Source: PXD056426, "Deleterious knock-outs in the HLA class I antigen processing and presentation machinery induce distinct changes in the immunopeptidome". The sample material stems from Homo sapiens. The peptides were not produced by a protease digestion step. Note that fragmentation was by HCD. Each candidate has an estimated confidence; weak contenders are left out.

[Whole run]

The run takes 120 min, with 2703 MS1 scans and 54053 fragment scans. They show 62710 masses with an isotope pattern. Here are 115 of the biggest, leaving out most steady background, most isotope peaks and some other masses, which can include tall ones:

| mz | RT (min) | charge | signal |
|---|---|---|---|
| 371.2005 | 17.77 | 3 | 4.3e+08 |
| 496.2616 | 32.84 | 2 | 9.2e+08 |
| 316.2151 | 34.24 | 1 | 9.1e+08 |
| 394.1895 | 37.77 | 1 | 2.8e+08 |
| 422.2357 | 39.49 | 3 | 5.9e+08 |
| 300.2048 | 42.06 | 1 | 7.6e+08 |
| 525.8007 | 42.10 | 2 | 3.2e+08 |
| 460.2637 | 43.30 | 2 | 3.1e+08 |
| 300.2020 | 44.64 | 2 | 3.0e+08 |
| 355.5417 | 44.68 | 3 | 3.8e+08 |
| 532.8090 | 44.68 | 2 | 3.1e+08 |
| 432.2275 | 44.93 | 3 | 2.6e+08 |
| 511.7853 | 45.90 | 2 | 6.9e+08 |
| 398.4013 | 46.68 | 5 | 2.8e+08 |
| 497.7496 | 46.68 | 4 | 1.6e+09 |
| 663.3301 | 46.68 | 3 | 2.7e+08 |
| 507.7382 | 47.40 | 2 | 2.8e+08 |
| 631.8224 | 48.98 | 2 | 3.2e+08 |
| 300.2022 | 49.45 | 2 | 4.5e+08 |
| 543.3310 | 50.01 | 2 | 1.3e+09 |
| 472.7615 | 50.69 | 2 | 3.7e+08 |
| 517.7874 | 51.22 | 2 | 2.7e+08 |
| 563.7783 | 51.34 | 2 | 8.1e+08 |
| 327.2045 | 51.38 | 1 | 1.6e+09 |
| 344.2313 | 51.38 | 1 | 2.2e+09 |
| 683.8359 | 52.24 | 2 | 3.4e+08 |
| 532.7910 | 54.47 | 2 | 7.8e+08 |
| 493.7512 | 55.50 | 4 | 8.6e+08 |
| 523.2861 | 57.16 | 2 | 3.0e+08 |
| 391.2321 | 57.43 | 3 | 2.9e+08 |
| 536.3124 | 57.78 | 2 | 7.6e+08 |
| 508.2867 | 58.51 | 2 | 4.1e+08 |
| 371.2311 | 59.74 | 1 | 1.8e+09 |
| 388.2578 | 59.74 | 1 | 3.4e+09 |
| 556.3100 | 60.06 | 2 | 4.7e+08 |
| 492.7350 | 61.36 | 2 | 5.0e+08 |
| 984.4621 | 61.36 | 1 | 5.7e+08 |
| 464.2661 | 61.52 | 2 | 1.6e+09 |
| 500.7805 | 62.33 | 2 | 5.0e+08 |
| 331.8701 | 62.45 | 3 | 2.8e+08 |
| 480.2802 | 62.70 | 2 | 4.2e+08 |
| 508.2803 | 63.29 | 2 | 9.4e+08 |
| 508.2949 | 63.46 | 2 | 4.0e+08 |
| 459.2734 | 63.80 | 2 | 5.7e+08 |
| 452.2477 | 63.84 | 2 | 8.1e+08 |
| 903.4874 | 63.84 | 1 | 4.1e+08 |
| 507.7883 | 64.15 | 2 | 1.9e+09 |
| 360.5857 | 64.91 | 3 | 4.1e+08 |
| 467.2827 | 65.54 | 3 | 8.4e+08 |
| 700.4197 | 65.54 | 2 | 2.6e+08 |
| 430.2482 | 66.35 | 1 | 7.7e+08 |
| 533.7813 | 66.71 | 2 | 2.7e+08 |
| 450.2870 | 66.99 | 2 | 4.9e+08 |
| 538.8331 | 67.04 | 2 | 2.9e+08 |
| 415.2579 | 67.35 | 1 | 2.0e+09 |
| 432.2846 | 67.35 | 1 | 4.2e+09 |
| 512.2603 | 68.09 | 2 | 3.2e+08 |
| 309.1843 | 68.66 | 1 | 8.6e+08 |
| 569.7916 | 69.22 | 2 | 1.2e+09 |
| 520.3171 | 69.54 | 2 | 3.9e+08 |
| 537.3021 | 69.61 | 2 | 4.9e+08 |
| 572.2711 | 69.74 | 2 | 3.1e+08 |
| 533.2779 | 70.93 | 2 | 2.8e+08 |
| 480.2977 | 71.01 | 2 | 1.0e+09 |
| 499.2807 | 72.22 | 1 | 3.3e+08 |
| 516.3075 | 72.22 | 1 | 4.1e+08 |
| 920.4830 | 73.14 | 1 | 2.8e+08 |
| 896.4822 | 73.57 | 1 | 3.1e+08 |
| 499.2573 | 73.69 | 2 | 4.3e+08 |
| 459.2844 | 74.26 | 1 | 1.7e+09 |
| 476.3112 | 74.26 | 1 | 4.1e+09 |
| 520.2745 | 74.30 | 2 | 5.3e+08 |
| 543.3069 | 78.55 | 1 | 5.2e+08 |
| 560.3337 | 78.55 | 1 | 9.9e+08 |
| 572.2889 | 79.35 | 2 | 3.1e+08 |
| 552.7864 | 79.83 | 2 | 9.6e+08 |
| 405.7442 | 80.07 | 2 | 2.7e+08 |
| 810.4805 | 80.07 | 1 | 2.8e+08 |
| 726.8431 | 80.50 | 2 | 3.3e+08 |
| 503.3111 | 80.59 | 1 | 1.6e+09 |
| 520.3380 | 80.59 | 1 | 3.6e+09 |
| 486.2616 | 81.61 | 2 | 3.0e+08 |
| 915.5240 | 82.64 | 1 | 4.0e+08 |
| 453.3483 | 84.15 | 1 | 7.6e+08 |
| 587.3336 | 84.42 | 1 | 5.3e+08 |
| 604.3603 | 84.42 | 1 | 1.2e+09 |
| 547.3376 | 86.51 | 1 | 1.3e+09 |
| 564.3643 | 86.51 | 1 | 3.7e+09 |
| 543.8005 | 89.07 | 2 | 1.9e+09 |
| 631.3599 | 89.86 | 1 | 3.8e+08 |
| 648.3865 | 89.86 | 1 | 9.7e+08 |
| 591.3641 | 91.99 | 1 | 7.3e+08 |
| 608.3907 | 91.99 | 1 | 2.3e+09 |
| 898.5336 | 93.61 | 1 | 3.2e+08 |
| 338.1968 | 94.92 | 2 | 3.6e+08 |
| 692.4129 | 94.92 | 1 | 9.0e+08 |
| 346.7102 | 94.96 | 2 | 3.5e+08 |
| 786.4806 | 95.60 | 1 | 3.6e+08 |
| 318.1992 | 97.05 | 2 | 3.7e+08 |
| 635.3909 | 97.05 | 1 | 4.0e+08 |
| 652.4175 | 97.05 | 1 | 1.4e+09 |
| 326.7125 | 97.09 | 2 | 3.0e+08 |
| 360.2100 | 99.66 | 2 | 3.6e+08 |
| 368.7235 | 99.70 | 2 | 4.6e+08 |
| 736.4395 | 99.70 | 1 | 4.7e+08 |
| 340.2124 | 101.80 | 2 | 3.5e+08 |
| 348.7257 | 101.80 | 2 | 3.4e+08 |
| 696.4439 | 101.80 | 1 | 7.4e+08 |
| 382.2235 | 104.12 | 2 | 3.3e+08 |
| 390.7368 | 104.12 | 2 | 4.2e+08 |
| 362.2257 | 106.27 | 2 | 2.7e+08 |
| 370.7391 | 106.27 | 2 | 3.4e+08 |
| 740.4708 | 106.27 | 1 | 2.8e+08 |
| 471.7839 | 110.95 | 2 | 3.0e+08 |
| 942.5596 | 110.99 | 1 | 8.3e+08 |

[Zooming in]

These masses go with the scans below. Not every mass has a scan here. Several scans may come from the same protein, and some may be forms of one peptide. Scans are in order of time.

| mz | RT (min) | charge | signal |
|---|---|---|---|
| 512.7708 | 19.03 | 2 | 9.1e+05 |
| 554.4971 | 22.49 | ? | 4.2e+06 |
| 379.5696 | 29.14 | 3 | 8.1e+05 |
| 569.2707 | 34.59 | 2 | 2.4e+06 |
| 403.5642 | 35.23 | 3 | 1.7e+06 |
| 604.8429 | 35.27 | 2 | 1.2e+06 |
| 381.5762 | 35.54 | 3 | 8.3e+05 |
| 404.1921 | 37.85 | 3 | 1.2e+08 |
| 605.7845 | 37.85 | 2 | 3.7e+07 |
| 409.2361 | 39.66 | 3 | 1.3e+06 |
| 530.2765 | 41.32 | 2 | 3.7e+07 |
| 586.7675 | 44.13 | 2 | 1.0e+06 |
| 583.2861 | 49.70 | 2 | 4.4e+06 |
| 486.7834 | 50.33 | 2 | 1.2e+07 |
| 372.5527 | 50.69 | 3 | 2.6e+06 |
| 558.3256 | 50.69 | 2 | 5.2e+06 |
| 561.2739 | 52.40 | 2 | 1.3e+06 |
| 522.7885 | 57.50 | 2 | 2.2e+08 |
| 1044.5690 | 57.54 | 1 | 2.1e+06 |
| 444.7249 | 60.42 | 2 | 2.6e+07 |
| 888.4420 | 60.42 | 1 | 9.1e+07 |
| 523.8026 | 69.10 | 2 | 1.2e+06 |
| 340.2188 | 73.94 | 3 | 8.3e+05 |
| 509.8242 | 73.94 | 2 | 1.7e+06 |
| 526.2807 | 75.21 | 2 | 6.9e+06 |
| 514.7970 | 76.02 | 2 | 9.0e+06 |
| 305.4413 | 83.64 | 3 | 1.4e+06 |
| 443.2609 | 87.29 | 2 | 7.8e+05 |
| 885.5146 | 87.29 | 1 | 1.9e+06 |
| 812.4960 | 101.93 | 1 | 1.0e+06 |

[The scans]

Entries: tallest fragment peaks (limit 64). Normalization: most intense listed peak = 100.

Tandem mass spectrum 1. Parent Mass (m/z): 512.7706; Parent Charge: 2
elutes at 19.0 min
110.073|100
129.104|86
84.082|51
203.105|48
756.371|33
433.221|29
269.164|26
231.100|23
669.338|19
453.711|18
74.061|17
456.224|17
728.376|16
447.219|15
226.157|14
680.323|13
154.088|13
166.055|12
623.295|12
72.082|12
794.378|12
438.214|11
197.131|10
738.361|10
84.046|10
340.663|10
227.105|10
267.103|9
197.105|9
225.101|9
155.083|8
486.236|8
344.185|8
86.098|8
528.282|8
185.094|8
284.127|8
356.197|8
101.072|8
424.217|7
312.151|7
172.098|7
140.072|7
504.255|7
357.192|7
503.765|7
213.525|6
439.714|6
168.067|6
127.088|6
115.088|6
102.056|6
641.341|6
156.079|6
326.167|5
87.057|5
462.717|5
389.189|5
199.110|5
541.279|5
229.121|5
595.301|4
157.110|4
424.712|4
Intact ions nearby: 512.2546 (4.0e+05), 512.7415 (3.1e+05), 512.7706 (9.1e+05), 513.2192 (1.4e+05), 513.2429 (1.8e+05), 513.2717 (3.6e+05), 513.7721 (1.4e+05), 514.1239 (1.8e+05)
Top hit: REAPSQSHL, probability 0.99
From: PH and SEC7 domain-containing protein 3 (PSD3, Q9NYI0)
Ions assigned: 84.046 is immonium E-H2O, 86.098 is immonium L/I, 101.072 is immonium Q, 102.056 is immonium E, 110.073 is immonium H, 269.164 is y2, 326.167 is b6-H2O++, 356.197 is y3, 357.192 is b3, 438.214 is b8-H2O++, 447.219 is b8++, 503.765 is parent-H2O++, 504.255 is parent-NH3++, 541.279 is b5, 641.341 is a6, 669.338 is b6, 728.376 is a7, 738.361 is b7-H2O, 756.371 is b7

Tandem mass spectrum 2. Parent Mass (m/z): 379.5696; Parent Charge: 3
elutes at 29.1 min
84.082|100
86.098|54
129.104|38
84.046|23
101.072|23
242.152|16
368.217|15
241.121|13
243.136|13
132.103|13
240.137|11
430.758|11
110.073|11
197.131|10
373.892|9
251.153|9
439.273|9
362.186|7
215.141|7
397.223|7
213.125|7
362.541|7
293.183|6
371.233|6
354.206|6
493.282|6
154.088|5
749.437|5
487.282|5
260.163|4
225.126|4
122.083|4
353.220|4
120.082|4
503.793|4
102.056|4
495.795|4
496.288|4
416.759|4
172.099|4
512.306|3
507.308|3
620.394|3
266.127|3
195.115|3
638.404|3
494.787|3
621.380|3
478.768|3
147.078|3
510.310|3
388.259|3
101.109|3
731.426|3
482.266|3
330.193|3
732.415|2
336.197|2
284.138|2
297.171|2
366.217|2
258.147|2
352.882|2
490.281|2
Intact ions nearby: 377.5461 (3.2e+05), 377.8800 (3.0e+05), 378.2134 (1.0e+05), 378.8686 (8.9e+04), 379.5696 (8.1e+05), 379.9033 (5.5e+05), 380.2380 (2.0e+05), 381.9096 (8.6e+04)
Top hit: KELQKIHQL, probability 0.90
Ions assigned: 84.046 is immonium E-H2O, 84.082 is immonium K-NH3, 86.098 is immonium L/I, 101.072 is immonium Q, 101.109 is a1, 102.056 is immonium E, 110.073 is immonium H, 132.103 is y1, 240.137 is b2-H2O, 241.121 is b2-NH3, 242.152 is y2-H2O, 243.136 is y2-NH3, 258.147 is b2, 260.163 is y2, 353.220 is b3-H2O, 354.206 is b3-NH3, 371.233 is b3, 373.892 is parent-NH3+++, 397.223 is y3, 430.758 is b7-NH3++, 439.273 is b7++, 482.266 is b4-NH3, 493.282 is y4-NH3, 494.787 is b8-NH3++, 495.795 is y8-H2O++, 496.288 is y8-NH3++, 507.308 is QKIH internal, 510.310 is y4, 621.380 is y5-NH3, 638.404 is y5, 749.437 is y6-NH3

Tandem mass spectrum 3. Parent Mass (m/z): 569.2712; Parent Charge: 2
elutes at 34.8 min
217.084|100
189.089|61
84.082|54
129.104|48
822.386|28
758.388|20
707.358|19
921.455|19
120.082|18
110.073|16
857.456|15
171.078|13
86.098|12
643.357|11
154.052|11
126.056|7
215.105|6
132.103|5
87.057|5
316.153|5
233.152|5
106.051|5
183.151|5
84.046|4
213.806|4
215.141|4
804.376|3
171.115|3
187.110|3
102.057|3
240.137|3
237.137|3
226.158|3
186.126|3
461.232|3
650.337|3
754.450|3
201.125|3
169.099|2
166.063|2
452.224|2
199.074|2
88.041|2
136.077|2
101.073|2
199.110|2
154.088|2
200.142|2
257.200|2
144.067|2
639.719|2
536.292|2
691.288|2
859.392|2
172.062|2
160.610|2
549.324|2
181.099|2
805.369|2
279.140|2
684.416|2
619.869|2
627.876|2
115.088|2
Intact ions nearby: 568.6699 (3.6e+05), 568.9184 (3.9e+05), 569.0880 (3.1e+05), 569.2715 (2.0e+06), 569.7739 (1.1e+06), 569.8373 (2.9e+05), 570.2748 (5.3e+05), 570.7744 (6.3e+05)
Top hit: SEVDGNRM[Oxidation]TL, probability 0.99
From: Cell division control protein 6 homolog (CDC6, Q99741)
Ions assigned: 84.046 is immonium E-H2O, 86.098 is immonium L/I, 87.057 is immonium N, 88.041 is immonium D, 102.057 is immonium E, 132.103 is y1, 187.110 is VD-CO internal, 189.089 is a2, 199.074 is b2-H2O, 215.105 is VD internal, 215.141 is y2-H2O, 217.084 is b2, 233.152 is y2, 316.153 is b3, 452.224 is y8-H2O++, 461.232 is y8++, 536.292 is y4, 643.357 is y6-CH4SO, 650.337 is y5, 707.358 is y6, 758.388 is y7-CH4SO, 804.376 is y7-H2O, 805.369 is y7-H2O iso1, 822.386 is y7, 857.456 is y8-CH4SO, 921.455 is y8

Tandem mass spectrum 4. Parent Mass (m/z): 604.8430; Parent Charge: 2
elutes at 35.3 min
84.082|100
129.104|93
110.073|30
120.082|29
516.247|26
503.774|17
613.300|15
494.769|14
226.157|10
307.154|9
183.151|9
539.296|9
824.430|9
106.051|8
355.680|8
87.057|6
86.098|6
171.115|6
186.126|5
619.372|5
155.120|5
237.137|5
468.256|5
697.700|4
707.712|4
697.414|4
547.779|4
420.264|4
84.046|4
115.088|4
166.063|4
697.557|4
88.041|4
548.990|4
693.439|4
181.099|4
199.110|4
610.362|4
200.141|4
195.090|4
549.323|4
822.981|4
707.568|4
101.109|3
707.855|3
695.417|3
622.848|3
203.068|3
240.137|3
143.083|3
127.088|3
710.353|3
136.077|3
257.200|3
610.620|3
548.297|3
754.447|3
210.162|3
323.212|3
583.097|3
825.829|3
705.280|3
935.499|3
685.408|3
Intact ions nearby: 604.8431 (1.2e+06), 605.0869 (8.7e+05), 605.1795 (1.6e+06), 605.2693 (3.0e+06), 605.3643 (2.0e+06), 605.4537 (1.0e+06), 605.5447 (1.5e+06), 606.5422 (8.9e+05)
Top hit: RETEPPPKAAL, probability 0.99
From: DNA ligase 1 (LIG1, P18858)
Ions assigned: 84.046 is immonium E-H2O, 84.082 is immonium K-NH3, 86.098 is immonium L/I, 101.109 is immonium K, 307.154 is b5++, 323.212 is PPK internal, 355.680 is b6++, 420.264 is PPPK internal, 468.256 is b8++, 494.769 is b9-H2O++, 503.774 is b9++, 516.247 is b4, 539.296 is b10++, 613.300 is b5, 693.439 is y7, 710.353 is b6, 935.499 is b8

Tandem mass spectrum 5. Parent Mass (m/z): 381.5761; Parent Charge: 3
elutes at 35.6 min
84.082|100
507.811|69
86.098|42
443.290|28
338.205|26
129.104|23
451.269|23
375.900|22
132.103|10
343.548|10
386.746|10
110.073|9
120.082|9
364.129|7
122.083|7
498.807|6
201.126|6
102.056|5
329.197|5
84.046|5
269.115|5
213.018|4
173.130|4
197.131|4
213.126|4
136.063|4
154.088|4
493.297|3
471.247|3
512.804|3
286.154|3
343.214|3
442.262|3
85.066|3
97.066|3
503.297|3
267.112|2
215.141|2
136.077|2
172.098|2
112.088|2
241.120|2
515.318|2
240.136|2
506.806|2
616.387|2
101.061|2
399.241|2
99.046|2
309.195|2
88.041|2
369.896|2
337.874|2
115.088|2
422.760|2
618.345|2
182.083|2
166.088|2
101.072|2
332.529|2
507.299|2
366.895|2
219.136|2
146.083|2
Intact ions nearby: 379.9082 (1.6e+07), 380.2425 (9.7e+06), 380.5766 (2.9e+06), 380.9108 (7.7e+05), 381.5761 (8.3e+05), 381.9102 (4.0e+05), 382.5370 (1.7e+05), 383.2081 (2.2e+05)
Top hit: KELRIQRSL, probability 0.99
From: RNA-binding protein 28 (RBM28, Q9NW13)
Ions assigned: 84.046 is immonium E-H2O, 84.082 is immonium K-NH3, 86.098 is immonium L/I, 101.072 is immonium Q, 102.056 is immonium E, 112.088 is immonium R-NH3, 132.103 is y1, 201.126 is y2-H2O, 219.136 is y2, 240.136 is b2-H2O, 241.120 is b2-NH3, 375.900 is parent-NH3+++, 386.746 is y6++, 399.241 is ELR internal, 443.290 is y7++, 498.807 is y8-H2O++, 503.297 is y4, 507.811 is y8++, 616.387 is y5

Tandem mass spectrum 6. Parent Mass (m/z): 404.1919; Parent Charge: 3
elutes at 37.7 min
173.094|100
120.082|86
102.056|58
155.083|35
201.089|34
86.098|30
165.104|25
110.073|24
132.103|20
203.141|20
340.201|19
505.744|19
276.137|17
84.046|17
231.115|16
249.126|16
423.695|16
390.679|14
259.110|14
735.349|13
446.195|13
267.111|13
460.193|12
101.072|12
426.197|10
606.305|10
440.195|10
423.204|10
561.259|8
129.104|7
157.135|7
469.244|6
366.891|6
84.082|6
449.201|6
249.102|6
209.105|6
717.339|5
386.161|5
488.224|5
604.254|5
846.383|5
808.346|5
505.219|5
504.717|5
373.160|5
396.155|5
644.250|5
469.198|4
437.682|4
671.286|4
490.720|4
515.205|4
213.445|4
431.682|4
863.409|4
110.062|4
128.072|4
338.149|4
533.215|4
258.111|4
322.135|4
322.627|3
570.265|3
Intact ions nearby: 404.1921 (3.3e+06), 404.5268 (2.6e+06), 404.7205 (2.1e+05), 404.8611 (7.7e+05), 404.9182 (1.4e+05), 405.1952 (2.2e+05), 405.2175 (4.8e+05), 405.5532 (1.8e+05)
Top hit: AEFQEHEHAL, probability 0.99
From: RNA-binding protein 28 (RBM28, Q9NW13)
Ions assigned: 84.046 is immonium E-H2O, 86.098 is immonium L/I, 101.072 is immonium Q, 102.056 is immonium E, 110.073 is immonium H, 120.082 is immonium F, 132.103 is y1, 173.094 is a2, 201.089 is b2, 203.141 is y2, 209.105 is HA internal, 249.102 is EH-H2O internal, 258.111 is QE internal, 267.111 is EH internal, 276.137 is FQ internal, 338.149 is EHA internal, 340.201 is y3, 396.155 is EHE internal, 423.204 is y7-H2O++, 423.695 is y7-NH3++, 469.244 is y4, 504.717 is b8++, 505.219 is b8++ iso1, 505.744 is y8++, 533.215 is EHEH internal, 561.259 is y9-H2O++, 570.265 is y9++, 606.305 is y5, 717.339 is y6-H2O, 735.349 is y6, 846.383 is y7-NH3, 863.409 is y7

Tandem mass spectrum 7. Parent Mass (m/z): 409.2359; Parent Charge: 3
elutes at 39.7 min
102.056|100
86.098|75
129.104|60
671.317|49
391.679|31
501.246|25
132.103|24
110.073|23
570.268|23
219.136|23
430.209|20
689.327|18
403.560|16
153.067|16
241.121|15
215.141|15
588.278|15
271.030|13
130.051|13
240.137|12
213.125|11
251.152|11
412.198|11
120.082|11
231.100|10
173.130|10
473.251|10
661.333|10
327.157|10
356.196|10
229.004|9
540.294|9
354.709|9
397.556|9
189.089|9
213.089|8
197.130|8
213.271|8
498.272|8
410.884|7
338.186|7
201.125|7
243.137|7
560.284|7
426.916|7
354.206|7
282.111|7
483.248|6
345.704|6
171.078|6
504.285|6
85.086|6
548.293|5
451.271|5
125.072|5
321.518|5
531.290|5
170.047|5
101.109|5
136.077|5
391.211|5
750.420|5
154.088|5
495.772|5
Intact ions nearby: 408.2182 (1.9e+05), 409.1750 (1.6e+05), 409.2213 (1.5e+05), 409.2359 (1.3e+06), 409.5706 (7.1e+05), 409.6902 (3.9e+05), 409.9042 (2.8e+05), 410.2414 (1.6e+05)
Top hit: KELEEKIHSL, probability 0.90
From: Centrosomal protein of 152 kDa (CEP152, O94986)
Ions assigned: 86.098 is immonium L/I, 101.109 is a1, 102.056 is immonium E, 110.073 is immonium H, 132.103 is y1, 201.125 is y2-H2O, 219.136 is y2, 240.137 is b2-H2O, 241.121 is b2-NH3, 338.186 is y3-H2O, 354.206 is b3-NH3, 354.709 is y6-H2O++, 356.196 is y3, 403.560 is parent-NH3+++, 451.271 is y4-H2O, 483.248 is b4-NH3, 495.772 is b8-NH3++, 504.285 is b8++, 540.294 is y9-H2O++

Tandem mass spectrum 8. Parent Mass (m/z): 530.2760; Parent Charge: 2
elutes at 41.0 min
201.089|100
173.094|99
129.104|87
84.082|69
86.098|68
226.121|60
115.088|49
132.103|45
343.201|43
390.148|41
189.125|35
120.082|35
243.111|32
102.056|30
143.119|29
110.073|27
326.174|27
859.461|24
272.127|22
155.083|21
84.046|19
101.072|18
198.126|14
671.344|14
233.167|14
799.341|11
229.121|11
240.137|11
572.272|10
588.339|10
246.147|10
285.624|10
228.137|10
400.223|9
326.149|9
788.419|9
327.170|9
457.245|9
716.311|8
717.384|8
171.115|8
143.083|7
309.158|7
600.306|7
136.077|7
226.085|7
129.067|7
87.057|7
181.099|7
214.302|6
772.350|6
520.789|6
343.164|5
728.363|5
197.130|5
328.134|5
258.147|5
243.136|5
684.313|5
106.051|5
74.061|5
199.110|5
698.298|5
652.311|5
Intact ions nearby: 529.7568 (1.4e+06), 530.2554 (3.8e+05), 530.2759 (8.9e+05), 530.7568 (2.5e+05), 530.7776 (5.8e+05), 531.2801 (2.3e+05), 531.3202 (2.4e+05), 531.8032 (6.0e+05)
Top hit: AEAAEKGDVGL, probability 0.99
From: DNA ligase 1 (LIG1, P18858)
Ions assigned: 84.046 is immonium E-H2O, 84.082 is immonium K-NH3, 86.098 is immonium L/I, 102.056 is immonium E, 132.103 is y1, 171.115 is y2-H2O, 173.094 is a2, 189.125 is y2, 201.089 is b2, 272.127 is b3, 343.164 is b4, 400.223 is AAEK internal, 588.339 is y6, 600.306 is b6, 717.384 is y7, 772.350 is b8, 788.419 is y8, 859.461 is y9

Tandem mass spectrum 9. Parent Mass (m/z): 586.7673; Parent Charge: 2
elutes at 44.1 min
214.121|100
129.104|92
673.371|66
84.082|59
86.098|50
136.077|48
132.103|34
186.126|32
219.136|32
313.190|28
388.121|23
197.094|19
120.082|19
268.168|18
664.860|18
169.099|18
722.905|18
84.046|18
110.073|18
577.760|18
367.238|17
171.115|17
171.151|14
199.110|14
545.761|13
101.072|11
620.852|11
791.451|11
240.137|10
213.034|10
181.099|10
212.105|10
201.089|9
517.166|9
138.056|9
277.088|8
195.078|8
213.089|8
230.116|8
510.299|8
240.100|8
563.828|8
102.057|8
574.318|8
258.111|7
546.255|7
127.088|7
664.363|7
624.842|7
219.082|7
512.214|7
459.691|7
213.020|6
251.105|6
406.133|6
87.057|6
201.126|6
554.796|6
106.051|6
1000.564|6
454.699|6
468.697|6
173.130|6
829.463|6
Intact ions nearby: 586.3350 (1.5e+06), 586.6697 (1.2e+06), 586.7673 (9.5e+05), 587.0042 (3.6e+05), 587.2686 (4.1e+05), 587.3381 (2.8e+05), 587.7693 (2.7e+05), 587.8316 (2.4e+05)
Top hit: QEM[Oxidation]EEKYSL, probability 0.99
From: Glypican-4 (GPC4, O75487)
Ions assigned: 84.046 is immonium E-H2O, 84.082 is immonium K-NH3, 86.098 is immonium L/I, 101.072 is a1, 102.057 is immonium E, 132.103 is y1, 136.077 is immonium Y, 201.126 is y2-H2O, 219.136 is y2, 230.116 is a2, 240.100 is b2-H2O, 258.111 is b2, 388.121 is b3-NH3, 406.133 is EM[Oxidation]E internal, 468.697 is b7-H2O++, 510.299 is y4, 512.214 is b8-H2O++, 517.166 is b4-NH3, 577.760 is parent-H2O++

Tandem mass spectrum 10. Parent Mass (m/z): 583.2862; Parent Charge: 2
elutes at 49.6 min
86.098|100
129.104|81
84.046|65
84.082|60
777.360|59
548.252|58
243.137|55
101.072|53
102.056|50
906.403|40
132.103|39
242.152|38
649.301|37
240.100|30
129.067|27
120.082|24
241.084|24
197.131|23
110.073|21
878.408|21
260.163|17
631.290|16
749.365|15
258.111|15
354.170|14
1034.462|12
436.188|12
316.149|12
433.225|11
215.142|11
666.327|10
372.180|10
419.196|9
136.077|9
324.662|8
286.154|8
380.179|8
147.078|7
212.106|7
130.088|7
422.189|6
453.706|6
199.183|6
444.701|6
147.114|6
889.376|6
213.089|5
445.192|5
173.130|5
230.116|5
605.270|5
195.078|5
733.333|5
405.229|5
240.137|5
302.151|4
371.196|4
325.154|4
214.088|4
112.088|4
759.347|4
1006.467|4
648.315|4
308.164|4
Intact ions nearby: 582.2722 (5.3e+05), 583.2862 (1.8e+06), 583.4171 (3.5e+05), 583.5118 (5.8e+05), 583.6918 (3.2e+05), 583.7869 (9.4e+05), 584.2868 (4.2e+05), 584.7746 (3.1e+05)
Top hit: REFDTQEQL, probability 0.99
From: Transcriptional activator GLI3 (GLI3, P10071)
Ions assigned: 84.046 is immonium E-H2O, 86.098 is immonium L/I, 101.072 is immonium Q, 102.056 is immonium E, 112.088 is immonium R-NH3, 120.082 is immonium F, 132.103 is y1, 212.106 is TQ-H2O internal, 230.116 is TQ internal, 240.100 is QE-H2O internal, 242.152 is y2-H2O, 243.137 is y2-NH3, 258.111 is QE internal, 260.163 is y2, 286.154 is b2, 316.149 is b5-H2O++, 325.154 is b5++, 371.196 is y3-H2O, 372.180 is y3-NH3, 380.179 is b6-H2O++, 405.229 is a3, 433.225 is b3, 444.701 is b7-H2O++, 445.192 is b7-NH3++, 453.706 is b7++, 548.252 is b4, 631.290 is b5-H2O, 649.301 is b5, 749.365 is a6, 759.347 is b6-H2O, 777.360 is b6, 878.408 is a7, 889.376 is b7-NH3, 906.403 is b7, 1006.467 is a8, 1034.462 is b8

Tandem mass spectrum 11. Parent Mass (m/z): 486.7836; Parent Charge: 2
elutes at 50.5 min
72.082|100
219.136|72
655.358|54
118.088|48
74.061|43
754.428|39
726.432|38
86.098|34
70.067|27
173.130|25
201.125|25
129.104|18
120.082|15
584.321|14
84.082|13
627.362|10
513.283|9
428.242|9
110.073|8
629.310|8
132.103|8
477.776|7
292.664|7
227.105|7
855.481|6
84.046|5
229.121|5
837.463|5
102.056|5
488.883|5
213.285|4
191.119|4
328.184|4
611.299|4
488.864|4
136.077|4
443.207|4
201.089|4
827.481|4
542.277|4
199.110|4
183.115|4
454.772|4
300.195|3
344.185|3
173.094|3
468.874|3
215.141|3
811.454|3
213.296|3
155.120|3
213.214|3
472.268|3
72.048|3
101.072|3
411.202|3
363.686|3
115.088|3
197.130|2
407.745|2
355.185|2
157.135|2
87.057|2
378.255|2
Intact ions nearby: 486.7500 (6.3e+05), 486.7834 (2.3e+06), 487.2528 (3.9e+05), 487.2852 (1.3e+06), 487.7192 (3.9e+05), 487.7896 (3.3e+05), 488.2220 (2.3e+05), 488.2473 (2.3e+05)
Top hit: RLNEAAVTV, probability 0.99
From: Cyclin-D1-binding protein 1 (CCNDBP1, O95273)
Ions assigned: 72.082 is immonium V, 74.061 is immonium T, 84.046 is immonium E-H2O, 86.098 is immonium L/I, 87.057 is immonium N, 102.056 is immonium E, 118.088 is y1, 173.094 is EA-CO internal, 201.089 is EA internal, 201.125 is y2-H2O, 219.136 is y2, 292.664 is b5++, 300.195 is y3-H2O, 328.184 is b6++, 428.242 is b8++, 477.776 is parent-H2O++, 513.283 is b4, 584.321 is b5, 627.362 is a6, 655.358 is b6, 726.432 is a7, 754.428 is b7, 827.481 is a8, 837.463 is b8-H2O, 855.481 is b8
Probably co-isolated: FASHVSPEV [z=2] - 344.185 is y3, 443.207 is b4, 542.277 is b5, 629.310 is b6

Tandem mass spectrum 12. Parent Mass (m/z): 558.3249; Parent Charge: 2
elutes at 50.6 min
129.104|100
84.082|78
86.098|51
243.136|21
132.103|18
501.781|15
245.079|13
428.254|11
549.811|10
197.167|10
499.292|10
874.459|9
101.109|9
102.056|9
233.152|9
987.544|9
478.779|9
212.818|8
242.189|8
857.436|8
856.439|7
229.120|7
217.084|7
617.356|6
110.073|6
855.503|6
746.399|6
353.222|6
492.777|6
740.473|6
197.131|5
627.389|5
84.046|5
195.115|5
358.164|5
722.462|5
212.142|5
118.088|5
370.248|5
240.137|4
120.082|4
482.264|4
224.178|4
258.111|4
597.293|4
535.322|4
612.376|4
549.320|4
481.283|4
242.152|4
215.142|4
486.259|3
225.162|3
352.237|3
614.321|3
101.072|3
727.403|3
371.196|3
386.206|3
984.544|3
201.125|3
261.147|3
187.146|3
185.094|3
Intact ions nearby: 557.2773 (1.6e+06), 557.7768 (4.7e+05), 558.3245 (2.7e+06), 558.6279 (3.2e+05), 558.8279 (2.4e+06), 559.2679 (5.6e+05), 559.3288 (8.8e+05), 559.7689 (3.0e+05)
Top hit: KLQEKLDEL, probability 0.99
From: Peroxynitrite isomerase THAP4 (THAP4, Q8WY91)
Ions assigned: 84.046 is immonium E-H2O, 84.082 is immonium K-NH3, 86.098 is immonium L/I, 101.072 is immonium Q, 101.109 is a1, 102.056 is immonium E, 132.103 is y1, 201.125 is LD-CO internal, 217.084 is DE-CO internal, 224.178 is b2-H2O, 225.162 is b2-NH3, 229.120 is LD internal, 242.152 is LQ internal, 242.189 is b2, 243.136 is y2-H2O, 245.079 is DE internal, 258.111 is QE internal, 261.147 is y2, 352.237 is b3-H2O, 353.222 is b3-NH3, 358.164 is y3-H2O, 370.248 is b3, 371.196 is LQE internal, 386.206 is QEK internal, 428.254 is b7++, 481.283 is b4-H2O, 482.264 is b4-NH3, 486.259 is EKLD internal, 492.777 is b8++, 499.292 is b4, 549.320 is parent-H2O++, 549.811 is parent-NH3++, 617.356 is y5, 627.389 is b5, 722.462 is b6-H2O, 740.473 is b6, 746.399 is y6, 855.503 is b7, 857.436 is y7-NH3, 874.459 is y7, 984.544 is b8, 987.544 is y8

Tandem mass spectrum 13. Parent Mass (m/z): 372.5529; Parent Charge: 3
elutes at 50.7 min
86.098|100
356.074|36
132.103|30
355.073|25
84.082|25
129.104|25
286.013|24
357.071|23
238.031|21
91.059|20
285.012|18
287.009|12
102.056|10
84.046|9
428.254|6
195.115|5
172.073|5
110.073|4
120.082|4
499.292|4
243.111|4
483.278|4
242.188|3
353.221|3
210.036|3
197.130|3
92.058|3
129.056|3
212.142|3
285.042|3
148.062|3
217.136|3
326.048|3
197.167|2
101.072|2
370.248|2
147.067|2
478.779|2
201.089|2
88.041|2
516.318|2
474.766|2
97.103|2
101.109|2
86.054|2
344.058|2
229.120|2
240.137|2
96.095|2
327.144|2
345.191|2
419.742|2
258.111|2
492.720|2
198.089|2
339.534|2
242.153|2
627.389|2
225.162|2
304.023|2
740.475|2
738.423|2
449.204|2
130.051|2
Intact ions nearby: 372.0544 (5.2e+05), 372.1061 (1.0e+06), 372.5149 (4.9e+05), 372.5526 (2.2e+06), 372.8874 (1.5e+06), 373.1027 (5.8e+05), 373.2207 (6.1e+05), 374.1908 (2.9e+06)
The same neutral mass as scan 12, at another charge and at about the same time. Shared peaks include scan 12's b2, b3, b4, b5, b6, b7++ and y1.
Top hit: KLQEKLDEL, probability 0.99
From: Peroxynitrite isomerase THAP4 (THAP4, Q8WY91)
Ions assigned: 84.046 is immonium E-H2O, 84.082 is immonium K-NH3, 86.098 is immonium L/I, 88.041 is immonium D, 101.072 is immonium Q, 101.109 is a1, 102.056 is immonium E, 132.103 is y1, 225.162 is b2-NH3, 242.188 is b2, 353.221 is b3-NH3, 370.248 is b3, 419.742 is b7-NH3++, 428.254 is b7++, 499.292 is b4, 627.389 is b5, 740.475 is b6

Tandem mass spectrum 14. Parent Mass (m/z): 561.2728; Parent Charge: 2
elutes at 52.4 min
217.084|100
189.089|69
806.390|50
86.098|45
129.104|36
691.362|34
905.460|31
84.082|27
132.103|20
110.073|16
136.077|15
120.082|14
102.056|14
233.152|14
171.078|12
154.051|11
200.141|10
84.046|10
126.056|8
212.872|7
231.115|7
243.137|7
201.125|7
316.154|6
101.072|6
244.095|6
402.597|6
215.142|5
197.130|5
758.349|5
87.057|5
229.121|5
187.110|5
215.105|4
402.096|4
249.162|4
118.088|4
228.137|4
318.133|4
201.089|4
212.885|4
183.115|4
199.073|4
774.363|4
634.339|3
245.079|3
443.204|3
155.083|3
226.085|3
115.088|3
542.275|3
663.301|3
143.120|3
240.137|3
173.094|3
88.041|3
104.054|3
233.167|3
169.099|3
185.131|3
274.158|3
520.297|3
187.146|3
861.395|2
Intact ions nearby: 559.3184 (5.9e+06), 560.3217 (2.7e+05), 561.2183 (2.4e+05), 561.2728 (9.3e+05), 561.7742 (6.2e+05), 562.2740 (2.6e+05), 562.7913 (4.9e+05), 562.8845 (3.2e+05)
Compared with scan 3, the neutral mass is about 16.00 Da lighter. Recurring here: scan 3's b2, b3, y1 and y2. Shifted by that mass: that scan's y4 to 520.297, y5 to 634.339, y6 to 691.362, y7 to 806.390, y8 to 905.460.
Top hit: SEVDGNRMTL, probability 0.99
From: Cell division control protein 6 homolog (CDC6, Q99741)
Ions assigned: 84.046 is immonium E-H2O, 86.098 is immonium L/I, 87.057 is immonium N, 88.041 is immonium D, 102.056 is immonium E, 104.054 is immonium M, 132.103 is y1, 187.110 is VD-CO internal, 189.089 is a2, 199.073 is b2-H2O, 201.125 is EV-CO internal, 215.105 is VD internal, 215.142 is y2-H2O, 217.084 is b2, 229.121 is EV internal, 233.152 is y2, 316.154 is b3, 443.204 is DGNR internal, 520.297 is y4, 634.339 is y5, 691.362 is y6, 758.349 is b7, 806.390 is y7, 905.460 is y8

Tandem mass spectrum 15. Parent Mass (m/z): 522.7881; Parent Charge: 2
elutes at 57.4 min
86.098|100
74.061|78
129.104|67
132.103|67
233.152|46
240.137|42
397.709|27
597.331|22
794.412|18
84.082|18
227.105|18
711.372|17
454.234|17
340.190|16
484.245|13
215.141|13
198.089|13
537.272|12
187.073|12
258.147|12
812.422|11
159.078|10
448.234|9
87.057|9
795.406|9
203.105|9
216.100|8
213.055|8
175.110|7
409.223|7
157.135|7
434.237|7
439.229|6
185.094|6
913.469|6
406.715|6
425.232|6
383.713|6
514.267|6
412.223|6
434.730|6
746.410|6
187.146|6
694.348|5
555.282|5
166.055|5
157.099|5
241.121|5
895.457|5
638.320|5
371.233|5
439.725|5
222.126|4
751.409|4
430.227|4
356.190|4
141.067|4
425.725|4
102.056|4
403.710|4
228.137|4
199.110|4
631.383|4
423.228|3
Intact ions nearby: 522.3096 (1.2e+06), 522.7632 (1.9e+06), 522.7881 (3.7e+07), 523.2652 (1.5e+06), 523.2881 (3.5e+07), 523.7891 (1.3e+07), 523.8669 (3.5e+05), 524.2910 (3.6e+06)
Top hit: KEPEINTTL, probability 0.99
From: Calcium uptake protein 2, mitochondrial (MICU2, Q8IYU8)
Ions assigned: 74.061 is immonium T, 84.082 is immonium K-NH3, 86.098 is immonium L/I, 87.057 is immonium N, 102.056 is immonium E, 132.103 is y1, 175.110 is TT-CO internal, 185.094 is TT-H2O internal, 198.089 is NT-H2O internal, 199.110 is EP-CO internal, 203.105 is TT internal, 215.141 is y2-H2O, 216.100 is NT internal, 227.105 is EP internal, 228.137 is IN internal, 233.152 is y2, 240.137 is b2-H2O, 241.121 is b2-NH3, 258.147 is b2, 340.190 is PEI internal, 356.190 is b6++, 397.709 is b7-H2O++, 406.715 is b7++, 430.227 is y4-H2O, 454.234 is PEIN internal, 484.245 is b4, 555.282 is PEINT internal, 597.331 is b5, 694.348 is b6-NH3, 711.372 is b6, 794.412 is b7-H2O, 795.406 is b7-H2O iso1, 812.422 is b7, 895.457 is b8-H2O, 913.469 is b8

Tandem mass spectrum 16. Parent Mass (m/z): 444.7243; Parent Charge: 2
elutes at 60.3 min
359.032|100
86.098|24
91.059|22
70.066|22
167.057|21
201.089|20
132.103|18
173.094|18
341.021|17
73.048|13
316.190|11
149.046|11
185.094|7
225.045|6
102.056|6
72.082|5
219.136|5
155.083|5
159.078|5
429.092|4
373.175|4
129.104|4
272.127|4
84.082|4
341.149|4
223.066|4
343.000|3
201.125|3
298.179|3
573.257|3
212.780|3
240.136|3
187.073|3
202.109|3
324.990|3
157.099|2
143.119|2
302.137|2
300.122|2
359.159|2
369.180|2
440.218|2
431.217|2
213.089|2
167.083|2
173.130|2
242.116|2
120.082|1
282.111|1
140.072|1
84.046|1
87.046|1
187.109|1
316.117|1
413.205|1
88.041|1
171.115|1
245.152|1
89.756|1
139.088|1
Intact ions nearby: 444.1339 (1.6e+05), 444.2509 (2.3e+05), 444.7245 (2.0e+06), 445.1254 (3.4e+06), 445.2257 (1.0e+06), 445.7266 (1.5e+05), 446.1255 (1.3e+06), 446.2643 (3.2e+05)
Top hit: AEASVDPSL, probability 0.99
From: Something about silencing protein 10 (UTP3, Q9NQZ2)
Ions assigned: 70.066 is immonium P, 72.082 is immonium V, 84.046 is immonium E-H2O, 86.098 is immonium L/I, 88.041 is immonium D, 102.056 is immonium E, 132.103 is y1, 173.094 is a2, 201.089 is b2, 201.125 is y2-H2O, 219.136 is y2, 272.127 is b3, 282.111 is DPS-H2O internal, 298.179 is y3-H2O, 300.122 is DPS internal, 302.137 is SVD internal, 316.190 is y3, 341.149 is b4-H2O, 359.159 is b4, 373.175 is ASVD internal, 413.205 is y4-H2O, 431.217 is y4, 440.218 is b5-H2O, 573.257 is b6

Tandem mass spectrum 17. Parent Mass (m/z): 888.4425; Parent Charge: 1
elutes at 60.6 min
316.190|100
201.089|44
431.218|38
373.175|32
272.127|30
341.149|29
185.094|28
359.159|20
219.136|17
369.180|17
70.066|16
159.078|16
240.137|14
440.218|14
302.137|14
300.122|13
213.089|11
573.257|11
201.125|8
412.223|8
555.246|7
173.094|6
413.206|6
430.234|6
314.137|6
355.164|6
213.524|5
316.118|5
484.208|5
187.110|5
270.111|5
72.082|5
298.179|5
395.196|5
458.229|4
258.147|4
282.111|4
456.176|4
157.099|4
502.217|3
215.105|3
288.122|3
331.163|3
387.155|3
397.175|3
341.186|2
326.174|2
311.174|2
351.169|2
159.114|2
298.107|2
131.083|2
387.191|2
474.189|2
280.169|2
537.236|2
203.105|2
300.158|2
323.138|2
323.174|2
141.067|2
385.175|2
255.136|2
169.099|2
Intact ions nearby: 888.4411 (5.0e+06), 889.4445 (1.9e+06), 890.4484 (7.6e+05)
The same neutral mass as scan 16, at another charge and at about the same time. Shared peaks include that scan's b2, b3, b4, b6, y2, y3 and y4.
Top hit: AEASVDPSL, probability 0.99
From: Something about silencing protein 10 (UTP3, Q9NQZ2)
Ions assigned: 70.066 is immonium P, 72.082 is immonium V, 131.083 is AS-CO internal, 141.067 is AS-H2O internal, 157.099 is PS-CO internal, 159.078 is AS internal, 159.114 is SV-CO internal, 169.099 is SV-H2O internal, 173.094 is a2, 185.094 is PS internal, 187.110 is SV internal, 201.089 is b2, 201.125 is y2-H2O, 213.089 is DP internal, 215.105 is VD internal, 219.136 is y2, 240.137 is ASV-H2O internal, 258.147 is ASV internal, 270.111 is EAS-H2O internal, 272.127 is b3, 282.111 is DPS-H2O internal, 288.122 is EAS internal, 298.179 is y3-H2O, 300.122 is DPS internal, 302.137 is SVD internal, 316.190 is y3, 331.163 is a4, 341.149 is b4-H2O, 359.159 is b4, 373.175 is ASVD internal, 387.191 is EASV internal, 413.206 is y4-H2O, 430.234 is a5, 431.218 is y4, 440.218 is b5-H2O, 458.229 is b5, 555.246 is b6-H2O, 573.257 is b6

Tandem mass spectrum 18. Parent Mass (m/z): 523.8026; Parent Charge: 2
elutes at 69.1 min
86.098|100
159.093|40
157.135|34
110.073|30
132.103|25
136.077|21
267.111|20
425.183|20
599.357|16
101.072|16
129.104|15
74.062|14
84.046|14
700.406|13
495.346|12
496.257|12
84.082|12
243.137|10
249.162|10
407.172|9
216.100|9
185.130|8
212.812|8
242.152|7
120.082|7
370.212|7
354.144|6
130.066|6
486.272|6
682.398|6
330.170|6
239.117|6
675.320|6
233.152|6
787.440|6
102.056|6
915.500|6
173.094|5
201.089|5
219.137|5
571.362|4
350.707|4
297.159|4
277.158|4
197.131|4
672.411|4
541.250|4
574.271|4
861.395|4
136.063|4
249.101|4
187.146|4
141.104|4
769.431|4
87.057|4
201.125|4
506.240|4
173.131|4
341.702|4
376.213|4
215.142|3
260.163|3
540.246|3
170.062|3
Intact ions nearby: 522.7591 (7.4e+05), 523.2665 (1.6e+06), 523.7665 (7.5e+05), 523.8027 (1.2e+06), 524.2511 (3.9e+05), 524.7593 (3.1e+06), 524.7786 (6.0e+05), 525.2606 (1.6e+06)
Top hit: TIDRLTSQL, probability 0.99
From: Coiled-coil domain-containing protein 69 (CCDC69, A6NI79)
Ions assigned: 74.062 is a1, 84.046 is immonium Q-NH3, 86.098 is immonium L/I, 101.072 is immonium Q, 132.103 is y1, 187.146 is a2, 197.131 is b2-H2O, 215.142 is b2, 242.152 is y2-H2O, 243.137 is y2-NH3, 260.163 is y2, 330.170 is b3, 341.702 is b6-H2O++, 350.707 is b6++, 486.272 is b4, 571.362 is a5, 599.357 is b5, 672.411 is a6, 682.398 is b6-H2O, 700.406 is b6, 769.431 is b7-H2O, 787.440 is b7, 915.500 is b8

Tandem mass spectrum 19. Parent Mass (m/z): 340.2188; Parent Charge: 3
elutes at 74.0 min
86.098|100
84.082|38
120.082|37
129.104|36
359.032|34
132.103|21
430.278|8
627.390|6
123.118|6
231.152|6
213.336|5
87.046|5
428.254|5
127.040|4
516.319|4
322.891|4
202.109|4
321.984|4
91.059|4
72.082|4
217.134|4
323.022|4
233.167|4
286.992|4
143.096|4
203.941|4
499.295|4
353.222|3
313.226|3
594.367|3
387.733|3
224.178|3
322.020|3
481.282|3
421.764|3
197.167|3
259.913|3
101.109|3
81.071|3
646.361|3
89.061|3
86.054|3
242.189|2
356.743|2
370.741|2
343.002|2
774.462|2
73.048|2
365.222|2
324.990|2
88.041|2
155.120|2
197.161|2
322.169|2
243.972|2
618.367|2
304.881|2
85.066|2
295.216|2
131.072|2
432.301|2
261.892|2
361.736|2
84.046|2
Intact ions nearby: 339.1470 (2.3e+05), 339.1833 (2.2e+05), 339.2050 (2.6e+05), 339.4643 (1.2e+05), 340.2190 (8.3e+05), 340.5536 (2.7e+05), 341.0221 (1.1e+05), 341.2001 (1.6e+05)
Top hit: KLADAKIFL, probability 0.99
From: Nuclear prelamin A recognition factor (NARF, Q9UHQ1)
Ions assigned: 84.082 is immonium K-NH3, 86.098 is immonium L/I, 88.041 is immonium D, 101.109 is a1, 120.082 is immonium F, 132.103 is y1, 224.178 is b2-H2O, 242.189 is b2, 295.216 is b3-H2O, 313.226 is b3, 361.736 is b7-H2O++, 370.741 is b7++, 428.254 is b4, 481.282 is b5-H2O, 499.295 is b5, 627.390 is b6

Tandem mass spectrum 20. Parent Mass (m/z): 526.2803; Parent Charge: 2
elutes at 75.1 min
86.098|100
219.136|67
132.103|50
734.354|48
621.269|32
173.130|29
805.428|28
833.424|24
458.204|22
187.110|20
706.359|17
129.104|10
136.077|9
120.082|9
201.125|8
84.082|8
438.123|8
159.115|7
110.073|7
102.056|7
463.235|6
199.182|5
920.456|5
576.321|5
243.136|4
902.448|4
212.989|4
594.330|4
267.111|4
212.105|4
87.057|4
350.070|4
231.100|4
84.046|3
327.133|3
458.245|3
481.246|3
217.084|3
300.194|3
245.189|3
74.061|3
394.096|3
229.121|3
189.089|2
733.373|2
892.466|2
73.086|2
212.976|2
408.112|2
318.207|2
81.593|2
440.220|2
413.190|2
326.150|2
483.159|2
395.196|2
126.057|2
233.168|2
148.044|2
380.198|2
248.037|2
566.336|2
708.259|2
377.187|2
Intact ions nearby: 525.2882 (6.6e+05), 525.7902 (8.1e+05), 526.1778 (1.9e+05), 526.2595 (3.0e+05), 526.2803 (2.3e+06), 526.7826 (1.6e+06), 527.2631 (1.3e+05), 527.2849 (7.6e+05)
Top hit: REGDYIVSI, probability 0.90
From: Rhophilin-2 (RHPN2, Q8IUC4)
Ions assigned: 84.046 is immonium E-H2O, 86.098 is immonium L/I, 102.056 is immonium E, 132.103 is y1, 136.077 is immonium Y, 159.115 is VS-CO internal, 187.110 is VS internal, 201.125 is y2-H2O, 219.136 is y2, 300.194 is y3-H2O, 318.207 is y3, 326.150 is b3-NH3, 458.204 is b4, 621.269 is b5, 706.359 is a6, 734.354 is b6, 833.424 is b7, 892.466 is a8, 902.448 is b8-H2O, 920.456 is b8
Probably co-isolated: HELTIPNNL [z=2] - 267.111 is b2, 380.198 is b3, 481.246 is b4, 594.330 is b5, 805.428 is b7

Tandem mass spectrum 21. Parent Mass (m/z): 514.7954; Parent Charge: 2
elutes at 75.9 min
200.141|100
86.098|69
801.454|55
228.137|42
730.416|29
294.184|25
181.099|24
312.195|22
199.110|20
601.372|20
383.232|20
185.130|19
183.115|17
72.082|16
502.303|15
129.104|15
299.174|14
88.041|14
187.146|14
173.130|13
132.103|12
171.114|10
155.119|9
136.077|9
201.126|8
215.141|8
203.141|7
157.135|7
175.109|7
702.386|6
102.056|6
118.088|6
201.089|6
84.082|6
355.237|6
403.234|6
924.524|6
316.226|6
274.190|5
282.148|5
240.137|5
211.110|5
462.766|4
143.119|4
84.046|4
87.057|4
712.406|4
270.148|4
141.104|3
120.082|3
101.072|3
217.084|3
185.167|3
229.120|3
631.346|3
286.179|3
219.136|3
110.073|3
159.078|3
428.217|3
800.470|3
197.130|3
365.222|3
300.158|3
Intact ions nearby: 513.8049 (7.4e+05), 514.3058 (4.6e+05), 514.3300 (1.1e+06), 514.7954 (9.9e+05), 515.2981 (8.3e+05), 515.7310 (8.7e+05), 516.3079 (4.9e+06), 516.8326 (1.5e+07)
Top hit: NLAEVVERV, probability 0.99
From: F-box only protein 22 (FBXO22, Q8NEZ5)
Ions assigned: 72.082 is immonium V, 84.046 is immonium E-H2O, 86.098 is immonium L/I, 87.057 is a1, 102.056 is immonium E, 118.088 is y1, 157.135 is LA-CO internal, 185.130 is LA internal, 200.141 is a2, 201.089 is AE internal, 201.126 is EV-CO internal, 211.110 is b2-NH3, 228.137 is b2, 229.120 is EV internal, 274.190 is y2, 282.148 is b3-NH3, 299.174 is b3, 300.158 is AEV internal, 403.234 is y3, 428.217 is b4, 502.303 is y4, 601.372 is y5, 712.406 is y6-H2O, 730.416 is y6, 801.454 is y7

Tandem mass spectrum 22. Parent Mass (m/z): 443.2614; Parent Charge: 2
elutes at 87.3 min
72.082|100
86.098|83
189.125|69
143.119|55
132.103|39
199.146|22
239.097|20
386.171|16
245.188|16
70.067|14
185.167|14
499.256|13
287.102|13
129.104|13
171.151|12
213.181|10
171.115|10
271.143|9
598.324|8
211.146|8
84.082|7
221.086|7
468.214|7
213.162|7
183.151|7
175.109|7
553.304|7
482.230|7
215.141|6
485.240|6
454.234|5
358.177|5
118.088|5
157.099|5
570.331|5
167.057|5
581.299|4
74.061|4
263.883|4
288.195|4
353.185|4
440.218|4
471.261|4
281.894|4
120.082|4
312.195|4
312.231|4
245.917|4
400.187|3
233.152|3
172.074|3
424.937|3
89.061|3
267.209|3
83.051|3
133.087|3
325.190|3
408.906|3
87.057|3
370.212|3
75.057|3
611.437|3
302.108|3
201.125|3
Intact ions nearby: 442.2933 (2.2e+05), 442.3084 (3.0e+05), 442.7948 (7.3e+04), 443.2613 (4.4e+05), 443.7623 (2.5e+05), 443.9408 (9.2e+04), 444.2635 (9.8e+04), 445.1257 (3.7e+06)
Top hit: VLDGNVVGI, probability 0.99
From: N-acetylaspartate synthetase (NAT8L, Q8N9F0)
Ions assigned: 72.082 is immonium V, 86.098 is immonium L/I, 87.057 is immonium N, 129.104 is VG-CO internal, 132.103 is y1, 157.099 is VG internal, 171.115 is y2-H2O, 171.151 is VV-CO internal, 172.074 is GN internal, 185.167 is a2, 189.125 is y2, 199.146 is VV internal, 213.162 is b2, 271.143 is GNV internal, 287.102 is DGN internal, 288.195 is y3, 370.212 is GNVV internal, 386.171 is DGNV internal, 400.187 is LDGN internal, 471.261 is a5, 482.230 is b5-NH3, 499.256 is b5, 570.331 is a6, 581.299 is b6-NH3, 598.324 is b6

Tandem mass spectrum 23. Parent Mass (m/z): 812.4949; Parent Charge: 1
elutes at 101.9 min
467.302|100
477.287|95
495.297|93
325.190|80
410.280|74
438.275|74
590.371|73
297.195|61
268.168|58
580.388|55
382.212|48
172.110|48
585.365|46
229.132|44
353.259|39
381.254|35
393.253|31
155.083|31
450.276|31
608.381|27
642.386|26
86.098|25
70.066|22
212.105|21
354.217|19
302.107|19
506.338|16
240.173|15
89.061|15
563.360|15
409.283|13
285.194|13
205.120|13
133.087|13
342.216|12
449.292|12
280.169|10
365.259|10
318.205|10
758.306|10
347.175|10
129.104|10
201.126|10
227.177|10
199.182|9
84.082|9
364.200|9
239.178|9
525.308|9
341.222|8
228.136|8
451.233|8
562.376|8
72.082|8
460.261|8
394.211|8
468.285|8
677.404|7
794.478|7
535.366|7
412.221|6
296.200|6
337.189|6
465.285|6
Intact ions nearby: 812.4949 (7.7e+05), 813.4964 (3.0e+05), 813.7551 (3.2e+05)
Top hit: GLGPGLISV, probability 0.80 / VPAGGLLSV, probability 0.15 / AGPVGLLSV, probability 0.05
From: Kin of IRRE-like protein 2 (KIRREL2, Q6UWL6), if the peptide is right
Ions assigned (best match): 70.066 is immonium P, 72.082 is immonium V, 86.098 is immonium L/I, 205.120 is y2, 212.105 is GPG internal, 228.136 is b3, 268.168 is LGP internal, 297.195 is a4, 318.205 is y3, 325.190 is b4, 354.217 is a5, 364.200 is b5-H2O, 381.254 is PGLI internal, 382.212 is b5, 467.302 is a6, 468.285 is PGLIS internal, 477.287 is b6-H2O, 495.297 is b6, 580.388 is a7, 585.365 is y6, 590.371 is b7-H2O, 608.381 is b7, 642.386 is y7, 677.404 is b8-H2O, 794.478 is parent-H2O

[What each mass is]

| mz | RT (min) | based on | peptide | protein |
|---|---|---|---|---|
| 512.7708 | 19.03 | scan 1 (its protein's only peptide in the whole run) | REAPSQSHL | PSD3 (rests on one peptide) |
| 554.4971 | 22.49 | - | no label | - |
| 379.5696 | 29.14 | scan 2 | KELQKIHQL | - |
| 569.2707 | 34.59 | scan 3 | SEVDGNRM[Oxidation]TL | CDC6 |
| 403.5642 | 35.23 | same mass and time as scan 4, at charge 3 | RETEPPPKAAL | LIG1 |
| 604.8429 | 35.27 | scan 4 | RETEPPPKAAL | LIG1 |
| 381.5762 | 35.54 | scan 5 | KELRIQRSL | RBM28 |
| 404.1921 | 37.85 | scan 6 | AEFQEHEHAL | RBM28 |
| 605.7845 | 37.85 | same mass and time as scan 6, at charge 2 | AEFQEHEHAL | RBM28 |
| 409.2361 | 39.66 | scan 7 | KELEEKIHSL | CEP152 |
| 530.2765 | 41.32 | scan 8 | AEAAEKGDVGL | LIG1 |
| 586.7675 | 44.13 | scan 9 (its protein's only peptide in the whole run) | QEM[Oxidation]EEKYSL | GPC4 (rests on one peptide) |
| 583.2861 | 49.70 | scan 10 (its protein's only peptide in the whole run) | REFDTQEQL | GLI3 (rests on one peptide) |
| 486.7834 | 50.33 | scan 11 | RLNEAAVTV | CCNDBP1 |
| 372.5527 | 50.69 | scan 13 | KLQEKLDEL | THAP4 |
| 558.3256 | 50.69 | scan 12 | KLQEKLDEL | THAP4 |
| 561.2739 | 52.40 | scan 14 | SEVDGNRMTL | CDC6 |
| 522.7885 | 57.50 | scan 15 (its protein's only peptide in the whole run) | KEPEINTTL | MICU2 (rests on one peptide) |
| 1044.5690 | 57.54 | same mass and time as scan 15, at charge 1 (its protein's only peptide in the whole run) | KEPEINTTL | MICU2 (rests on one peptide) |
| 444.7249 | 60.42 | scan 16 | AEASVDPSL | UTP3 |
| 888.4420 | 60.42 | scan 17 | AEASVDPSL | UTP3 |
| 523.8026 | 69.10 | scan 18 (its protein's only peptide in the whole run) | TIDRLTSQL | CCDC69 (rests on one peptide) |
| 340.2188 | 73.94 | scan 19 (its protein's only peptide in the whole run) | KLADAKIFL | NARF (rests on one peptide) |
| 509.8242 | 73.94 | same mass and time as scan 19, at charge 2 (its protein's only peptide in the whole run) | KLADAKIFL | NARF (rests on one peptide) |
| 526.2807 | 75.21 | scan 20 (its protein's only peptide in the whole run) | REGDYIVSI | RHPN2 (rests on one peptide) |
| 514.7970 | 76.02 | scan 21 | NLAEVVERV | FBXO22 |
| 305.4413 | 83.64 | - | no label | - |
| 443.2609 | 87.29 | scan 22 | VLDGNVVGI | NAT8L |
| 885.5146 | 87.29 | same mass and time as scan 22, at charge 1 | VLDGNVVGI | NAT8L |
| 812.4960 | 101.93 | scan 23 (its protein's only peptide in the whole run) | GLGPGLISV (uncertain) | KIRREL2, if the peptide is right (rests on one peptide) |

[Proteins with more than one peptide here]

- Scans 4 and 8: 2 peptides of DNA ligase 1 (LIG1, P18858). These scans cover residues 29-39 and 371-381 of its 919 residues.
- Scans 5 and 6: 2 peptides of RNA-binding protein 28 (RBM28, Q9NW13). These scans cover residues 545-554 and 588-596 of its 759 residues.